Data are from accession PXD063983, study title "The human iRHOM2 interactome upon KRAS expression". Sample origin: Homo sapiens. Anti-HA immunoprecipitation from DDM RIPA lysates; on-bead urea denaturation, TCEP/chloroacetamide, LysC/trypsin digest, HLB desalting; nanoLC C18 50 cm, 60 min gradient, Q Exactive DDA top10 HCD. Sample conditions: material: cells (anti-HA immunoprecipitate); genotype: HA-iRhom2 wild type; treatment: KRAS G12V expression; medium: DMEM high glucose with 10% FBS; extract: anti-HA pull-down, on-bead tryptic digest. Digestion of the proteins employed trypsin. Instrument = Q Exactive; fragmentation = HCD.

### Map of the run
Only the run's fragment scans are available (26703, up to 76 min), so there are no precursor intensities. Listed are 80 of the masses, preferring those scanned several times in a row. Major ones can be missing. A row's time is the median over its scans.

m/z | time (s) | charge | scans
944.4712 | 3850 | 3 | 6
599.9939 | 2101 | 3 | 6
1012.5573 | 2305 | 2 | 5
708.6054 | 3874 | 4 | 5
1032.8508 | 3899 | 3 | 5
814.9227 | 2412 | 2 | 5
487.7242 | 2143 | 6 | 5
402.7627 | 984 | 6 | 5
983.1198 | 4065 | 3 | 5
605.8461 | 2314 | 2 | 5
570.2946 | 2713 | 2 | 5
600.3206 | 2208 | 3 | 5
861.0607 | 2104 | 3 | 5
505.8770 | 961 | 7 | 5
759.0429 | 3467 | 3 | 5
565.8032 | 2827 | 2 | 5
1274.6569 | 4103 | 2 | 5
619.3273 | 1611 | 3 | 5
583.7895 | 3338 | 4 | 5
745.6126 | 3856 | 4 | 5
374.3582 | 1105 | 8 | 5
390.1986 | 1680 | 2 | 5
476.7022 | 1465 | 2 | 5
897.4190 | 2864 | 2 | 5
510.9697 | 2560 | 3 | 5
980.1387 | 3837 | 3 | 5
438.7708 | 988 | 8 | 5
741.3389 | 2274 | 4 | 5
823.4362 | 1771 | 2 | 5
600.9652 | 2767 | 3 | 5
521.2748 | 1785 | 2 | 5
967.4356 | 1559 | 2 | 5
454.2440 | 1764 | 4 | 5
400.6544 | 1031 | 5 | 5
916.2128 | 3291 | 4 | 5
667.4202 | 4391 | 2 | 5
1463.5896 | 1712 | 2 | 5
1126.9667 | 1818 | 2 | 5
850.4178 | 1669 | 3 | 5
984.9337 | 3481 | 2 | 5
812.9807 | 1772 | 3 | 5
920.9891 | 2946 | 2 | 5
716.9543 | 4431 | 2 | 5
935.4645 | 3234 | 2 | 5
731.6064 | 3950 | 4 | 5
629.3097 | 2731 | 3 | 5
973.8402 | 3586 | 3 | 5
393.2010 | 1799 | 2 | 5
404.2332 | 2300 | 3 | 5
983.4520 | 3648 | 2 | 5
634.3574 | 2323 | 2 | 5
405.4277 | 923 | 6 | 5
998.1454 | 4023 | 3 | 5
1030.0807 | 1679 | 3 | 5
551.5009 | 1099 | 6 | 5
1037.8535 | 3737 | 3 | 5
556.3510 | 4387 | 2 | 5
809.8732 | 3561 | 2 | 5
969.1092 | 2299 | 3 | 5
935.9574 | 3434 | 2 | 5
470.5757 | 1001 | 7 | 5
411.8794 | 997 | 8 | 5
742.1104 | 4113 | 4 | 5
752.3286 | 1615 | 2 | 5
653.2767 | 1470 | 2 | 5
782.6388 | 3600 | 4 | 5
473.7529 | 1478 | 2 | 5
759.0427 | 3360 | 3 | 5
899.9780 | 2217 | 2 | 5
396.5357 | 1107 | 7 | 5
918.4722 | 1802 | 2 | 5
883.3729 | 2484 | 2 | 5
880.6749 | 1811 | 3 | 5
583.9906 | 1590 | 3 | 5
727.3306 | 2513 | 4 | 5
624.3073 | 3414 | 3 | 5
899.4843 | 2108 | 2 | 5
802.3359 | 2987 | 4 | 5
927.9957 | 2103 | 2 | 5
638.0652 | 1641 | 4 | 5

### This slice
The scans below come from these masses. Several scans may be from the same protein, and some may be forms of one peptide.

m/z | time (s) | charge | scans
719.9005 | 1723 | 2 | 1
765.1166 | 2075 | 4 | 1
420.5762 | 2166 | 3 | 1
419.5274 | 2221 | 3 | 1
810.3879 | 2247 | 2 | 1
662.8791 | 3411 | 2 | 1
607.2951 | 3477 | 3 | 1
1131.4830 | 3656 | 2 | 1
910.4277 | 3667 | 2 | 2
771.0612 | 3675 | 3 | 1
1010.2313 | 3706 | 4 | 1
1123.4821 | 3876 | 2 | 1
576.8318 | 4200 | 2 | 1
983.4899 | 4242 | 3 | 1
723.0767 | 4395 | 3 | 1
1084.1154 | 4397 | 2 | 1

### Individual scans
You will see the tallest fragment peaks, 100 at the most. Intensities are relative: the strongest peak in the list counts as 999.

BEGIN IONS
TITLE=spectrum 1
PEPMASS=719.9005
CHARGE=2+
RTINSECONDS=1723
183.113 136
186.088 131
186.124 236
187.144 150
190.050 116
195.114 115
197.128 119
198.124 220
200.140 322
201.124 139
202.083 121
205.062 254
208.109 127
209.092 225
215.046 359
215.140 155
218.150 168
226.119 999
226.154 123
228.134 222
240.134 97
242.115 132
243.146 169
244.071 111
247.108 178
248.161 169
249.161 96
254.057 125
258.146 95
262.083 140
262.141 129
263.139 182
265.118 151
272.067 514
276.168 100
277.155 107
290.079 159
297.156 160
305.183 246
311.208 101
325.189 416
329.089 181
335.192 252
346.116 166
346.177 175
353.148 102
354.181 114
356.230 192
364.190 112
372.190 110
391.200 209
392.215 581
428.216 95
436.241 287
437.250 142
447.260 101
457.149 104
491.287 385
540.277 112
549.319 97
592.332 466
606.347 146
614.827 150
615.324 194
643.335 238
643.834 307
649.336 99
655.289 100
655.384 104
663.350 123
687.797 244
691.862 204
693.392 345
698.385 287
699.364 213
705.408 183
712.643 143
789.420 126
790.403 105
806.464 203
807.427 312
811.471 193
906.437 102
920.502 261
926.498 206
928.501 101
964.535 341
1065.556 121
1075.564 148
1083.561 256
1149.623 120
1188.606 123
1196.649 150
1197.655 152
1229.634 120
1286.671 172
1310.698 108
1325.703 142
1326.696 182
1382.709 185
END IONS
Sequence: KNIYLNSGLTSTK, firm, 99%
Peak identities:
b2-NH3	226.119
SGL-H2O internal	240.134
b2	243.146
y2	248.161
SGL internal	258.146
y3	335.192
b3	356.230
LNSG internal	372.190
NIY internal	391.200
y4	436.241
y5	549.319
y6	606.347
y7	693.392
y8-H2O	789.420
y8-NH3	790.403
y8	807.427
y9	920.502
y10-H2O	1065.556
y10	1083.561
y11	1196.649
y11 13C	1197.655
y12	1310.698

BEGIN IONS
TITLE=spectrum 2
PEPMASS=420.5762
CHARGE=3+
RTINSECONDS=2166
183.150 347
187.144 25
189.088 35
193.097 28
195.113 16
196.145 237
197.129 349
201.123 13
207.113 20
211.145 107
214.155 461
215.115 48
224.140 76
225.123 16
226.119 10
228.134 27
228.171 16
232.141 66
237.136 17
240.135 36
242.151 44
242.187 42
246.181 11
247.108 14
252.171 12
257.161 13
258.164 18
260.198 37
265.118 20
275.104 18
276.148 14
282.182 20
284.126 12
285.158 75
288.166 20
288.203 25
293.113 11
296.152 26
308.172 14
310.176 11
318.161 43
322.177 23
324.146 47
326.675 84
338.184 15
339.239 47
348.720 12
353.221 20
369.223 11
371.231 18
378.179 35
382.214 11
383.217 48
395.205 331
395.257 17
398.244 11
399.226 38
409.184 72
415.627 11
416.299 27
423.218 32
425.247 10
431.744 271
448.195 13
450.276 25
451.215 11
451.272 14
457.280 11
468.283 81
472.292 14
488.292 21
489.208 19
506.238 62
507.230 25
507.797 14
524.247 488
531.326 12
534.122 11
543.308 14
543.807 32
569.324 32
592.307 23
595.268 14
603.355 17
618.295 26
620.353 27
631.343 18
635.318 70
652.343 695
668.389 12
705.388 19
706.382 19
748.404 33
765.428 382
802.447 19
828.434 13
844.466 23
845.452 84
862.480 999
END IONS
Sequence: VQGLVISQM[Oxidation]LR, tentative, 55%; alternatively another sequence or form, tentative, 45%
Peak identities:
b2	228.134
a3	257.161
b3	285.158
y2	288.203
y6²⁺	382.214
b4	398.244
y7²⁺	431.744
y8²⁺	488.292
y9-H2O²⁺	507.797
y7-H2O	844.466
y7-NH3	845.452
y7	862.480

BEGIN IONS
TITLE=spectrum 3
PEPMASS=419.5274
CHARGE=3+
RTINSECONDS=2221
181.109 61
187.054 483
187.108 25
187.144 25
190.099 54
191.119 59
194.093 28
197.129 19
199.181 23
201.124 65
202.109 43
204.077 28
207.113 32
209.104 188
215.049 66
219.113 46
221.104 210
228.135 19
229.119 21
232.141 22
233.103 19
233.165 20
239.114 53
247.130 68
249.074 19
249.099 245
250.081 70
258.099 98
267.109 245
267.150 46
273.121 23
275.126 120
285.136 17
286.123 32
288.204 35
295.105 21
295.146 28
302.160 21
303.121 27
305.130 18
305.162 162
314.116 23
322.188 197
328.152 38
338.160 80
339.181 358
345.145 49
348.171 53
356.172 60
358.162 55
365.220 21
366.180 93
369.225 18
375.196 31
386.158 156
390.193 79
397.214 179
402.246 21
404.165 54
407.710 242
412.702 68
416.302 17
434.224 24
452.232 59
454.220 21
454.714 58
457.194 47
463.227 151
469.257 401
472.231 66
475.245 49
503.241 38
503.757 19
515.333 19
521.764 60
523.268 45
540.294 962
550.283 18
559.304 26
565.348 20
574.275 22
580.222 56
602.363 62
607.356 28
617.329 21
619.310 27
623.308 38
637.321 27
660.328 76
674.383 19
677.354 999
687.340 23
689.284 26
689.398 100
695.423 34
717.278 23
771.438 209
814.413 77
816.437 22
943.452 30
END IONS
Sequence: C[Pyro-carbamidomethyl]AVEHHAFFR, fair, 75%; alternatively another sequence or form, speculative, 25%
Peak identities:
HA-CO internal	181.109
a2	187.054
AF-CO internal	191.119
VE-CO internal	201.124
HA internal	209.104
b2	215.049
AF internal	219.113
VE internal	229.119
EH-CO internal	239.114
HH-CO internal	247.130
EH-H2O internal	249.099
EH internal	267.109
FF-CO internal	267.150
HH internal	275.126
a3	286.123
FF internal	295.146
y2-NH3	305.162
b3	314.116
y2	322.188
y5²⁺	339.181
HAF internal	356.172
VEH internal	366.180
y6²⁺	407.710
y3-NH3	452.232
y7-H2O²⁺	463.227
y3	469.257
y7²⁺	472.231
VEHH internal	503.241
y8²⁺	521.764
y4-NH3	523.268
y4	540.294
b5	580.222
y5-NH3	660.328
y5	677.354
a6	689.284
b6	717.278
y6	814.413
y7	943.452

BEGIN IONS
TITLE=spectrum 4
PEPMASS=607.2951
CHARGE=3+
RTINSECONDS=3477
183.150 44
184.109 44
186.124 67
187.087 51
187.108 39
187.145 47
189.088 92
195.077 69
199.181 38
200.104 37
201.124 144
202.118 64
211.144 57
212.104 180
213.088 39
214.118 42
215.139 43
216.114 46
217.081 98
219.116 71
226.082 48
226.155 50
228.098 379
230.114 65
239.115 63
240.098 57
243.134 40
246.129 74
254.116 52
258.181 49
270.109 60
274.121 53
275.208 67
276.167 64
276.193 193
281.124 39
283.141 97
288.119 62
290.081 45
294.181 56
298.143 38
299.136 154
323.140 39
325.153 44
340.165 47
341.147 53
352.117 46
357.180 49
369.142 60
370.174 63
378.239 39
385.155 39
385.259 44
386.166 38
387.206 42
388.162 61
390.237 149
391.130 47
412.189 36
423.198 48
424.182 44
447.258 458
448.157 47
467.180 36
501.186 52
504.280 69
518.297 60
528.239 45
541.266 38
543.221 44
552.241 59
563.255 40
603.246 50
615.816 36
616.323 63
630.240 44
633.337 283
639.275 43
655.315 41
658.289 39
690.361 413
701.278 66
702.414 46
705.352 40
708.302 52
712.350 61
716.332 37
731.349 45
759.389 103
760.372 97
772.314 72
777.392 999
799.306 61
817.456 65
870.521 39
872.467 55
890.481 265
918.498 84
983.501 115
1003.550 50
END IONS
Sequence: [Gln->pyro-Glu]-QQEMM[Oxidation]AALTDAIQDKK, tentative, 50%; alternatively [Gln->pyro-Glu]-QQEM[Oxidation]MAALTDAIQDKK, speculative, 35%
Localization is not certain.
Peak identities for the first candidate:
y3-NH3²⁺	187.108
a2	212.104
b2	240.098
y2-NH3	258.181
y2	275.208
a3	341.147
b3-NH3	352.117
b3	369.142
y3	390.237
y4	518.297
y6	702.414
y7	817.456
y8	918.498

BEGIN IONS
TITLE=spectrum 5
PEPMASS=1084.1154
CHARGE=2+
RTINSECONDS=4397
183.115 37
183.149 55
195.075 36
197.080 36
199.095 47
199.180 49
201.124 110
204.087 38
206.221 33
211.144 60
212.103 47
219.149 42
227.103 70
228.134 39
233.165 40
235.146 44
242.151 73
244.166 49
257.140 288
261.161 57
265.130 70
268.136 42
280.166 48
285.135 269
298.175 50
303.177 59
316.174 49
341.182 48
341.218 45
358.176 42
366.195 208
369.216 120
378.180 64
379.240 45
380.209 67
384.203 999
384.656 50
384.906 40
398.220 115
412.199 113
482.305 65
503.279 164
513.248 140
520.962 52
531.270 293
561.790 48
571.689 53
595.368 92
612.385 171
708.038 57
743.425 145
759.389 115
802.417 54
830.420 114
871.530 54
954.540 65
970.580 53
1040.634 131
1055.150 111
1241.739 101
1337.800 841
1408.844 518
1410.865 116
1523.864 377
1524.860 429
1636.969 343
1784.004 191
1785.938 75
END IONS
Sequence: FVHFIDAPSLALIMPIVQR, firm, 99%
Peak identities:
SL-H2O internal	183.115
PI-CO internal	183.149
SL internal	201.124
PI internal	211.144
a2	219.149
VQ internal	228.134
FI-CO internal	233.165
HF-CO internal	257.140
FI internal	261.161
PSL-H2O internal	280.166
HF internal	285.135
PSL internal	298.175
y2	303.177
IVQ internal	341.218
b3-H2O	366.195
APSL internal	369.216
b3	384.203
HFI internal	398.220
a4	503.279
HFID internal	513.248
b4	531.270
y5	612.385
y6	743.425
b6	759.389
b7	830.420
y9	1040.634
y12	1337.800
y13	1408.844
y14	1523.864
y14 13C	1524.860
y15	1636.969
y16	1784.004

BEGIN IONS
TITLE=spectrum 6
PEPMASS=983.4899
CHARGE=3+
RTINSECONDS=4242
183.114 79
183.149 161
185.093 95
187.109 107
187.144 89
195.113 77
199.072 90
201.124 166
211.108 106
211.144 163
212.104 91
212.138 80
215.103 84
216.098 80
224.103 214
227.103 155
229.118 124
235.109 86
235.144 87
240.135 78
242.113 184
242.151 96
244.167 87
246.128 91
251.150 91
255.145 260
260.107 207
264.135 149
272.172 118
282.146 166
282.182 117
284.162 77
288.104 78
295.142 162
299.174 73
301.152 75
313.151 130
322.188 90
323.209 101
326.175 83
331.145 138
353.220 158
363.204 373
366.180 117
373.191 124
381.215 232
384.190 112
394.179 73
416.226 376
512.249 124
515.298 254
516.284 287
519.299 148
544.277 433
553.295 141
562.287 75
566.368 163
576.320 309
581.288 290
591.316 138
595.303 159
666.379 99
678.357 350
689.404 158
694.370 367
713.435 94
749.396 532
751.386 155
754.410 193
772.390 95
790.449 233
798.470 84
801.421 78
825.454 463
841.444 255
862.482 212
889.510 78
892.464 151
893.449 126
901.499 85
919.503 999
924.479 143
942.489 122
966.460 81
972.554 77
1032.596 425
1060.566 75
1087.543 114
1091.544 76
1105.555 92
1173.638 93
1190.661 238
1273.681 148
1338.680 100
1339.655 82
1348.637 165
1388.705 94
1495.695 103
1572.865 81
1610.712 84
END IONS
Sequence: VC[Carbamidomethyl]LAHLFTYQDFDM[Oxidation]GTLGLAYVGSPR picked at isotope +1, good, 90%
Peak identities:
SP internal	185.093
GSP-H2O internal	224.103
AY internal	235.109
GSP internal	242.113
GLA internal	242.151
HL internal	251.150
y2-NH3	255.145
b2	260.107
y2	272.172
b5-H2O²⁺	282.146
LAH internal	322.188
b3	373.191
y4	416.226
y5	515.298
b9-H2O²⁺	544.277
a5	553.295
b5	581.288
a6	666.379
y6	678.357
b6	694.370
y7	749.396
b7	841.444
y8	862.482
y9-H2O	901.499
y9	919.503
b8-H2O	924.479
b8	942.489
y10	1032.596
b9-H2O	1087.543
b9	1105.555
y12-NH3	1173.638
y12	1190.661
b11	1348.637
b12	1495.695

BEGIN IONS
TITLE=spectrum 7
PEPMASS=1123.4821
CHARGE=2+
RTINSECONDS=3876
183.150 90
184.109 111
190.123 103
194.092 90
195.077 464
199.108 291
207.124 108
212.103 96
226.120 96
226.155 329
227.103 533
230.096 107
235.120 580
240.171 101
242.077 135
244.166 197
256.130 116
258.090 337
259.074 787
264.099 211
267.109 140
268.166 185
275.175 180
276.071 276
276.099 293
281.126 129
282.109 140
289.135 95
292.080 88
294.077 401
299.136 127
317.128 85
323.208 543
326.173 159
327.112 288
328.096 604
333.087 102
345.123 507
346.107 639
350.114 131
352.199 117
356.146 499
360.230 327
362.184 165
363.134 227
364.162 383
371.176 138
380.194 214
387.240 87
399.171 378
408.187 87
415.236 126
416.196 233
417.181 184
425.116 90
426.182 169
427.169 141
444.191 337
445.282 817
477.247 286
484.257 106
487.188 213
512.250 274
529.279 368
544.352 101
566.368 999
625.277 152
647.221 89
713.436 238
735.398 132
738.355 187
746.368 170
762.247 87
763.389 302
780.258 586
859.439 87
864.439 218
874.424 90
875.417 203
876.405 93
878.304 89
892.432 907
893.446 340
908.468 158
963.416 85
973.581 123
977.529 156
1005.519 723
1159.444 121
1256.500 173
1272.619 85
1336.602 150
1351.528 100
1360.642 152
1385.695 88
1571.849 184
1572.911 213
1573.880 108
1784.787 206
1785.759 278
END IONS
Sequence: QM[Oxidation]SVPGIFNPHEIPEEMC[Carbamidomethyl]D, good, 90%
Peak identities:
b2-CH4SO	212.103
b2-H2O	258.090
b2-NH3	259.074
PGI internal	268.166
b2	276.099
y2	294.077
b3-CH4SO	299.136
b3-H2O	345.123
b3-NH3	346.107
PEE internal	356.146
HEI-H2O internal	362.184
b3	363.134
PHE internal	364.162
HEI internal	380.194
PGIF internal	415.236
y3	425.116
b4-H2O	444.191
PHEI internal	477.247
PEEM internal	487.188
PGIFN internal	529.279
PEEMC[Carbamidomethyl] internal	647.221
y6-H2O	762.247
y6	780.258
y9	1159.444
y10	1256.500
b12-NH3	1336.602
y15	1784.787

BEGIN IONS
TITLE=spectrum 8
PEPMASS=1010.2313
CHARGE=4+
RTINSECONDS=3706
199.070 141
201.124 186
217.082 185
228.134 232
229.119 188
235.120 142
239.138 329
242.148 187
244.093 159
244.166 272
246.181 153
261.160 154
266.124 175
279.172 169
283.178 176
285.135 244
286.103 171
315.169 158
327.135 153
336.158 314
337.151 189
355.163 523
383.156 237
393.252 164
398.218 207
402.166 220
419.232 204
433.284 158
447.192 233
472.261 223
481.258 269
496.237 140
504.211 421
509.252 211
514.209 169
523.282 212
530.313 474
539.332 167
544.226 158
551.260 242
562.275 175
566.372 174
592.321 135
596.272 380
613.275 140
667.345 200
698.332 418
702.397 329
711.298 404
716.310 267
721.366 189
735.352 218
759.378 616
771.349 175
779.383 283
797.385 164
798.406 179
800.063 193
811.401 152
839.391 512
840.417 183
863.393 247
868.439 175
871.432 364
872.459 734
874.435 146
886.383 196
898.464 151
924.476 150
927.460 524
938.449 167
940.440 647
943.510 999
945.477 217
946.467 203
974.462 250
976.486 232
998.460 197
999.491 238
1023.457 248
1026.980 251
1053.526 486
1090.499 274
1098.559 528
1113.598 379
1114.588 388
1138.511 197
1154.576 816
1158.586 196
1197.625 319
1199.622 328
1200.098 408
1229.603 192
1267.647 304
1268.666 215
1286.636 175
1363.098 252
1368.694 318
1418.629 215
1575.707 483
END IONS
Sequence: unidentified

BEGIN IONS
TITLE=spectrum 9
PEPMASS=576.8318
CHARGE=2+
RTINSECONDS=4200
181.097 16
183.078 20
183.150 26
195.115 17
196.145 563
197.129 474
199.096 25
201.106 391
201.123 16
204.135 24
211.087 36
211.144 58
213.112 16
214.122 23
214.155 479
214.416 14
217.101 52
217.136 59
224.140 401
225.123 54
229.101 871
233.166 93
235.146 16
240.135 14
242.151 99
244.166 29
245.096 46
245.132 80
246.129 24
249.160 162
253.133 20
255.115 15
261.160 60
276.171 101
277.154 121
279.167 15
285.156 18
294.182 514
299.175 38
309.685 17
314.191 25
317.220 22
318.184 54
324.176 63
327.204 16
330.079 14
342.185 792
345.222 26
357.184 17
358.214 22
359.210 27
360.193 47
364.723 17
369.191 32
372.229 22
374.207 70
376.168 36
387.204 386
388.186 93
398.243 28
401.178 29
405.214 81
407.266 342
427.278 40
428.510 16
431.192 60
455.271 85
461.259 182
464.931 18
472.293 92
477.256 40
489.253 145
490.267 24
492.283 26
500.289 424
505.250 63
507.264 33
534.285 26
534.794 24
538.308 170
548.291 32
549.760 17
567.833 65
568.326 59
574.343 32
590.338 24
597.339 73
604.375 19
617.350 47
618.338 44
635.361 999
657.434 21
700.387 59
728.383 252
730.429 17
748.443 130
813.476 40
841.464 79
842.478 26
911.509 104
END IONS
Sequence: QLYLPMLFK, firm, 99%
Peak identities:
LP-CO internal	183.150
PM-CO internal	201.106
LP internal	211.144
a2	214.155
ML-CO internal	217.136
b2-H2O	224.140
b2-NH3	225.123
PM internal	229.101
LF-CO internal	233.166
b2	242.151
ML internal	245.132
LF internal	261.160
y2-H2O	276.171
y2-NH3	277.154
y2	294.182
y5²⁺	318.184
LPM internal	342.185
YLP internal	374.207
b3-H2O	387.204
b3-NH3	388.186
b3	405.214
y3	407.266
LPML internal	455.271
PMLF internal	489.253
b4-H2O	500.289
YLPM internal	505.250
y4	538.308
b5-H2O	597.339
y5-NH3	618.338
y5	635.361
b6-H2O	728.383
y6	748.443
b7-H2O	841.464
y7	911.509

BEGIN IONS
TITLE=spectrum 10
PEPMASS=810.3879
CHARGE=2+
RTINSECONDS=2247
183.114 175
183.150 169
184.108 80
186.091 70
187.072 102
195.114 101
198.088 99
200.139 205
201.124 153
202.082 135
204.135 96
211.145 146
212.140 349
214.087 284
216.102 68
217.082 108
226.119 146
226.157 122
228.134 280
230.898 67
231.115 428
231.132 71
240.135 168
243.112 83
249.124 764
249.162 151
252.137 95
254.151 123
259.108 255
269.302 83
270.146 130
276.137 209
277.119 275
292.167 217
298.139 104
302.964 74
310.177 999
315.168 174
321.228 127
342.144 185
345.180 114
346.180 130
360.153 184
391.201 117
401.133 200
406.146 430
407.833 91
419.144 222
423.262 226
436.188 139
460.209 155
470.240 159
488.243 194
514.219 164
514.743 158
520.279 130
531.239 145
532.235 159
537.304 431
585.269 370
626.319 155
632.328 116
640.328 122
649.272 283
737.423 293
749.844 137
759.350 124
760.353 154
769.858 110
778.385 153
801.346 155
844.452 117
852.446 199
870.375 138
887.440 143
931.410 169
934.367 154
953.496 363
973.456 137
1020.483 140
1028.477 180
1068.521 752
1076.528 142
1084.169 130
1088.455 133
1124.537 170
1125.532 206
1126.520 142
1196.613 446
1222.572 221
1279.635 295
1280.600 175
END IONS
Sequence: EFM[Oxidation]KDTDSINLYK, firm, 99%
Peak identities:
a2	249.124
b2-H2O	259.108
b2	277.119
y2-H2O	292.167
y2	310.177
SIN internal	315.168
KDT internal	345.180
NLY internal	391.201
b3-H2O	406.146
DTDS internal	419.144
y3	423.262
y4-NH3	520.279
y4	537.304
b5-H2O	649.272
y6	737.423
p-CH4SO²⁺	778.385
y7	852.446
y8	953.496
y9	1068.521
y10	1196.613

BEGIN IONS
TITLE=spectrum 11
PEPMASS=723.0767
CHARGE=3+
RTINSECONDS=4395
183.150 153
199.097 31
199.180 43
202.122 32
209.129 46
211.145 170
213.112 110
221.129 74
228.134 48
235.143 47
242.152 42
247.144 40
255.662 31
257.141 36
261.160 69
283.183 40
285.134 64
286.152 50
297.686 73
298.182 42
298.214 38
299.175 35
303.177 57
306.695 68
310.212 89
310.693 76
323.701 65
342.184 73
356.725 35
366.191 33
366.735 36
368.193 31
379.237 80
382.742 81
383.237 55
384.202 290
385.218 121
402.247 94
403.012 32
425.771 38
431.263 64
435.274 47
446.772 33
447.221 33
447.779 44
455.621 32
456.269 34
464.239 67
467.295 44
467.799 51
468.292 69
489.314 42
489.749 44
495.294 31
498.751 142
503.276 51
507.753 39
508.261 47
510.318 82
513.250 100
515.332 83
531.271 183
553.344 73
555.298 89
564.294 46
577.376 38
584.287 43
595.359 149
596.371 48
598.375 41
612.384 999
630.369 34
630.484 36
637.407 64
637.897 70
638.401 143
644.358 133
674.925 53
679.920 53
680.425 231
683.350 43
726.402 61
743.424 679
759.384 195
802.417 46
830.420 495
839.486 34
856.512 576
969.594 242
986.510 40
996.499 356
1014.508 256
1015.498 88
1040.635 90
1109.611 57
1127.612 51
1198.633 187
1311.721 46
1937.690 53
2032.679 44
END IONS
Same neutral mass as scan 5, in a different charge state and at about the same time. Recurring here: that scan's b3, b4, b6, b7, y2, y5, y6 and y9.
Sequence: FVHFIDAPSLALIMPIVQR, firm, 99%
Peak identities:
PI-CO internal	183.150
PI internal	211.145
VQ internal	228.134
b2	247.144
HF-CO internal	257.141
FI internal	261.160
HF internal	285.134
y2-NH3	286.152
y5-NH3²⁺	298.182
LAL internal	298.214
y2	303.177
y5²⁺	306.695
PIV internal	310.212
IMP internal	342.184
b3-H2O	366.191
b3	384.202
y3-NH3	385.218
y3	402.247
FIDA internal	447.221
b8²⁺	464.239
b9-H2O²⁺	498.751
a4	503.276
b9²⁺	507.753
HFID internal	513.250
y4	515.332
b4	531.271
b10-H2O²⁺	555.298
b10²⁺	564.294
y5-NH3	595.359
y5	612.384
b5	644.358
y6-NH3	726.402
y6	743.424
b6	759.384
b7	830.420
y7-NH3	839.486
y7	856.512
y8	969.594
a9	986.510
b9-H2O	996.499
b9	1014.508
y9	1040.635
b11	1198.633
b12	1311.721

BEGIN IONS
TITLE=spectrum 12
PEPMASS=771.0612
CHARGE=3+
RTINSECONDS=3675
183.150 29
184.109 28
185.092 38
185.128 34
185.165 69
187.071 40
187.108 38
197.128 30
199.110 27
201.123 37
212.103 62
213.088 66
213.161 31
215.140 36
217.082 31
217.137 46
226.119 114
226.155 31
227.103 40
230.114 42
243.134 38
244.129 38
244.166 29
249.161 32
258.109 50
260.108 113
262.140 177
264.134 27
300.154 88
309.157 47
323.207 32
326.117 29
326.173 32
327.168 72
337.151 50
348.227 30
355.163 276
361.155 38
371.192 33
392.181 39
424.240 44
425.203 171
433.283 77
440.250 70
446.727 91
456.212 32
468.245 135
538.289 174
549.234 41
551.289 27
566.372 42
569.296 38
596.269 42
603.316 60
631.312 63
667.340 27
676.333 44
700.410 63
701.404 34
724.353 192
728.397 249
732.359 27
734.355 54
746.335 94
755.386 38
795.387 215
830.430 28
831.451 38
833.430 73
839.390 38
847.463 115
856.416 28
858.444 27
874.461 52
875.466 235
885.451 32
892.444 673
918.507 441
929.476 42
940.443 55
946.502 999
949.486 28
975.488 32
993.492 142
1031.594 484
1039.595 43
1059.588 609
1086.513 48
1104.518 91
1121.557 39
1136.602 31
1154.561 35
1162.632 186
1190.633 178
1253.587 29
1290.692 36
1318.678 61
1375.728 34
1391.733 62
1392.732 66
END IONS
Sequence: LVTREEFAIMQTPAGELYDK, firm, 99%
Peak identities:
AI internal	185.128
a2	185.165
GE internal	187.071
TP internal	199.110
VT internal	201.123
QT-H2O internal	212.103
b2	213.161
EL-CO internal	215.140
PAG internal	226.119
QT internal	230.114
EL internal	243.134
y2-H2O	244.129
AGE internal	258.109
MQ internal	260.108
y2	262.140
GEL internal	300.154
QTP-H2O internal	309.157
QTP internal	327.168
PAGE internal	355.163
MQT internal	361.155
AGEL internal	371.192
LYD internal	392.181
y3	425.203
y8²⁺	446.727
PAGEL internal	468.245
y4	538.289
PAGELY internal	631.312
y5	667.340
y6	724.353
b6	728.397
y7	795.387
b7-NH3	858.444
b7	875.466
y8	892.444
a8	918.507
b8-NH3	929.476
b8	946.502
y9-H2O	975.488
y9	993.492
a9	1031.594
b9	1059.588
y10-NH3	1104.518
y10	1121.557
a10	1162.632
b10	1190.633
a11	1290.692
b11	1318.678

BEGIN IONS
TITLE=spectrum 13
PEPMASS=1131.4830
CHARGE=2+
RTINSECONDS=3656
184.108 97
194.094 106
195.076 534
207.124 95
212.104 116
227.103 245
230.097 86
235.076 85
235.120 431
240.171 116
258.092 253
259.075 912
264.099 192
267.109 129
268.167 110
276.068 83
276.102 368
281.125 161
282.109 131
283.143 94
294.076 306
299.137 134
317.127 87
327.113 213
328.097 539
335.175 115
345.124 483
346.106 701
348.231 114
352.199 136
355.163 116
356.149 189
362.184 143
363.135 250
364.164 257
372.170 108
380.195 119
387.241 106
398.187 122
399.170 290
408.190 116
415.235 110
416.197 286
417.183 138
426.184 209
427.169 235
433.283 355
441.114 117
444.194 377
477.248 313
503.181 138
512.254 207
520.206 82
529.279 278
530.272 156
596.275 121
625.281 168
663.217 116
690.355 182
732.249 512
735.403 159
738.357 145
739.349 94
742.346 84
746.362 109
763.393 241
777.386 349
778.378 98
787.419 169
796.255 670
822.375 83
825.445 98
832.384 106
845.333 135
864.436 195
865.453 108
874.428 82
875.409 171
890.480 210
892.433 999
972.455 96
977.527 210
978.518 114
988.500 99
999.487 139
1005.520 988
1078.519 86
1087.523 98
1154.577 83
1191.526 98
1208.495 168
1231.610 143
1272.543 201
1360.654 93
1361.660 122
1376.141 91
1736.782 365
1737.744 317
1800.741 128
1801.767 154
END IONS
Compared with scan 7, this peptide measures about 16.00 Da heavier. Shared peaks include scan 7's b2, b3 and y2. Shifted by that mass: that scan's y3 to 441.114, y6 to 796.255.
Sequence: QM[Oxidation]SVPGIFNPHEIPEEM[Oxidation]C[Carbamidomethyl]D, good, 85%; alternatively another sequence or form, speculative, 15%
Peak identities:
b2-CH4SO	212.104
b2-H2O	258.092
b2-NH3	259.075
PGI internal	268.167
y2-H2O	276.068
b2	276.102
y2	294.076
b3-CH4SO	299.137
b3-H2O	345.124
b3-NH3	346.106
PEE internal	356.149
HEI-H2O internal	362.184
b3	363.135
PHE internal	364.164
HEI internal	380.195
PGIF internal	415.235
y3	441.114
b4-H2O	444.194
PHEI internal	477.248
PEEM[Oxidation] internal	503.181
PGIFN internal	529.279
PEEM[Oxidation]C[Carbamidomethyl] internal	663.217
y6-CH4SO	732.249
y6	796.255
y7-CH4SO	845.333
b9-H2O	972.455
b10	1087.523
y10-CH4SO	1208.495
y15	1800.741

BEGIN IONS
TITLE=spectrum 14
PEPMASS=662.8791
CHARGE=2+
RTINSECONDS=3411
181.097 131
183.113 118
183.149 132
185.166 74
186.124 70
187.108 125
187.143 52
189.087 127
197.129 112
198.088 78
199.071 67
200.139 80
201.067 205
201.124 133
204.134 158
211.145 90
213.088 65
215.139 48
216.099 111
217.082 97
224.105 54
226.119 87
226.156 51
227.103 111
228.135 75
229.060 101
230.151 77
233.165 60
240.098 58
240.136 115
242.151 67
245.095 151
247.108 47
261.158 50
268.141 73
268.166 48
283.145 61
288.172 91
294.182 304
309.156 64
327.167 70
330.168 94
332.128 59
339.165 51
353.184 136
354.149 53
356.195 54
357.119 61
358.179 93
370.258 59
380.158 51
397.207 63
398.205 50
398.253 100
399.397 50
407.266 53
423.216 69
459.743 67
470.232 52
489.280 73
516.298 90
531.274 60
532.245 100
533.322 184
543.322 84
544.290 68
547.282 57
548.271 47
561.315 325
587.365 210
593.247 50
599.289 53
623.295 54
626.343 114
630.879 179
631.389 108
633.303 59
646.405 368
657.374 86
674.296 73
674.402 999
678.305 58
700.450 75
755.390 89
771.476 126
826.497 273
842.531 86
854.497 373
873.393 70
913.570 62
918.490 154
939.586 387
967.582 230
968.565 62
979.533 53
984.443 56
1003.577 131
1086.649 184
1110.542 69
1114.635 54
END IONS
Sequence: RQLYLPM[Oxidation]LFK, good, 95%
Peak identities:
b2-NH3	268.141
y2	294.182
LPM[Oxidation] internal	358.179
a3	370.258
b3	398.253
y3	407.266
b7²⁺	459.743
a4	533.322
b4-NH3	544.290
b4	561.315
p-CH4SO²⁺	630.879
a5	646.405
b5-NH3	657.374
b5	674.402
b7	918.490

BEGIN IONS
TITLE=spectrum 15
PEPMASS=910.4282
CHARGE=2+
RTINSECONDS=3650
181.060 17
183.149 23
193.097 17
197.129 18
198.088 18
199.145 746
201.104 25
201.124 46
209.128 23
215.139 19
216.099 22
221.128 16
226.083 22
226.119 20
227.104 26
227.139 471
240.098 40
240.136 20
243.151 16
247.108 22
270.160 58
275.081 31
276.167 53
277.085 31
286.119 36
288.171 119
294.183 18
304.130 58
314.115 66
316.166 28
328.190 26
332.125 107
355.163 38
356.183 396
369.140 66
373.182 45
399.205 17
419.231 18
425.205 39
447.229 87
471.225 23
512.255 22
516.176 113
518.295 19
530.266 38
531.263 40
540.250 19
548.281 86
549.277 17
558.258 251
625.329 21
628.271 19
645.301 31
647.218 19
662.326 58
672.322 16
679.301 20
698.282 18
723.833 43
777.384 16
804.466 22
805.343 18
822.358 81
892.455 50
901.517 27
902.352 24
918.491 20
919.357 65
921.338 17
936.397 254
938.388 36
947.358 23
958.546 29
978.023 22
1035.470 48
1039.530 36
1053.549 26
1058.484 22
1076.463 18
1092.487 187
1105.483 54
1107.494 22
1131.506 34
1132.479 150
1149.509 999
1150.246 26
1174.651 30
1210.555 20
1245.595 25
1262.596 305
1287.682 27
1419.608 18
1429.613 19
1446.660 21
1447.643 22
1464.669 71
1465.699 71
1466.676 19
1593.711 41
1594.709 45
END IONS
Sequence: [Gln->pyro-Glu]-QQEM[Oxidation]MAALTDAIQDKK, good, 85%; alternatively another sequence or form, speculative, 15%
Peak identities:
b2	240.098
b3	369.140
b4	516.176
y4	518.295
b5	647.218
y8	918.491

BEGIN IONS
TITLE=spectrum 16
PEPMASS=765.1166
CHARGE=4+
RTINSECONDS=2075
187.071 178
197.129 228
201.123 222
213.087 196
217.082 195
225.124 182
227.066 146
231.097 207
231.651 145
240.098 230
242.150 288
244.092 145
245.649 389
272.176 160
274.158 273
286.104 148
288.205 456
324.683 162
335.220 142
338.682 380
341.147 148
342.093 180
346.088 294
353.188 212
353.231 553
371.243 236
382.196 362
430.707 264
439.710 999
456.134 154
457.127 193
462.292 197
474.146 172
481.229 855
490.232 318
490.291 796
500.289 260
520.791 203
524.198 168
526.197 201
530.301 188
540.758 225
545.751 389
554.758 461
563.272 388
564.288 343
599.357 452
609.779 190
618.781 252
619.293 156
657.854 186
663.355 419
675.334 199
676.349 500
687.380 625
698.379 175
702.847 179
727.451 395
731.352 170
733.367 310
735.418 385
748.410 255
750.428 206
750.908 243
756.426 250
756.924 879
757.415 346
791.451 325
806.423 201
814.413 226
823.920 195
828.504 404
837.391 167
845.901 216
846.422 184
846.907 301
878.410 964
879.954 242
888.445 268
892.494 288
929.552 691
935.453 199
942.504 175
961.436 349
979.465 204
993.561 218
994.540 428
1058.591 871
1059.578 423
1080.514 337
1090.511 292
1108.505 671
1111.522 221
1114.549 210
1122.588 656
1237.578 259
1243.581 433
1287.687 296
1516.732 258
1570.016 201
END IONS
Sequence: RPVHGESDTEQLQDDDIETTKVEM[Oxidation]LR, firm, 99%
Peak identities:
GE internal	187.071
PV internal	197.129
TE-H2O internal	213.087
ES internal	217.082
TE internal	231.097
QL internal	242.150
QD internal	244.092
b4²⁺	245.649
b5²⁺	274.158
y2	288.205
b3-H2O	335.220
b6²⁺	338.682
DDD internal	346.088
b3	353.231
y3-CH4SO	371.243
b7²⁺	382.196
b8-H2O²⁺	430.707
b8²⁺	439.710
a4	462.292
QDDD internal	474.146
b9-H2O²⁺	481.229
b9²⁺	490.232
b4	490.291
y4-CH4SO	500.289
b10-H2O²⁺	545.751
b10²⁺	554.758
y4	564.288
y5-CH4SO	599.357
b11-H2O²⁺	609.779
b11²⁺	618.781
y5	663.355
b12²⁺	675.334
b6	676.349
y6-CH4SO	727.451
y12²⁺	733.367
y6	791.451
y14-H2O²⁺	845.901
b8	878.410
y7	892.494
y8-CH4SO	929.552
y24³⁺	935.453
b9-H2O	961.436
b9	979.465
y9-CH4SO	1058.591
a10	1080.514
y18²⁺	1090.511
b10	1108.505
y9	1122.588

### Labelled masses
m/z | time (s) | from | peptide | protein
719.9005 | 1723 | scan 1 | KNIYLNSGLTSTK | ADAM17
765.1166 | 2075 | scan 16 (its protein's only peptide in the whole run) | RPVHGESDTEQLQDDDIETTKVEM[Oxidation]LR | NUP85 (rests on one peptide)
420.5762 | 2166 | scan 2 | VQGLVISQM[Oxidation]LR (uncertain) | VPS51, if the peptide is right
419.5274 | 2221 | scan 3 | C[Pyro-carbamidomethyl]AVEHHAFFR (uncertain) | EPB41L5 (or a close relative), if the peptide is right
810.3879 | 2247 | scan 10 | EFM[Oxidation]KDTDSINLYK | XPO1
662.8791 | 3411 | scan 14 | RQLYLPM[Oxidation]LFK | XPO1
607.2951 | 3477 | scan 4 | [Gln->pyro-Glu]-QQEMM[Oxidation]AALTDAIQDKK (site uncertain) | GCN1
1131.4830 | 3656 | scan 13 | QM[Oxidation]SVPGIFNPHEIPEEM[Oxidation]C[Carbamidomethyl]D | XPO1
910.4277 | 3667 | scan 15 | [Gln->pyro-Glu]-QQEM[Oxidation]MAALTDAIQDKK | GCN1
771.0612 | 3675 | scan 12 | LVTREEFAIMQTPAGELYDK | GCN1
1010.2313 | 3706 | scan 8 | unassigned | -
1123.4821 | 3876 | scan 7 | QM[Oxidation]SVPGIFNPHEIPEEMC[Carbamidomethyl]D | XPO1
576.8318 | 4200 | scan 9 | QLYLPMLFK | XPO1
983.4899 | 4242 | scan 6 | VC[Carbamidomethyl]LAHLFTYQDFDM[Oxidation]GTLGLAYVGSPR picked at isotope +1 | ADAM17
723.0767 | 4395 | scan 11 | FVHFIDAPSLALIMPIVQR | GCN1
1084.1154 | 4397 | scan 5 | FVHFIDAPSLALIMPIVQR | GCN1

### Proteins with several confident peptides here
- Scans 1 and 6: 2 peptides of Disintegrin and metalloproteinase domain-containing protein 17 (ADAM17, P78536). These scans cover residues 332-357 and 376-388 of its 824 residues.
- Scans 4, 5, 11, 12 and 15: 3 peptides of Stalled ribosome sensor GCN1 (GCN1, Q92616). These scans cover residues 757-776, 1415-1430 and 1604-1622 of its 2671 residues.
- Scans 7, 9, 10, 13 and 14: 4 peptides of Exportin-1 (XPO1, O14980). These scans cover residues 406-415, 443-455 and 1053-1071 of its 1071 residues.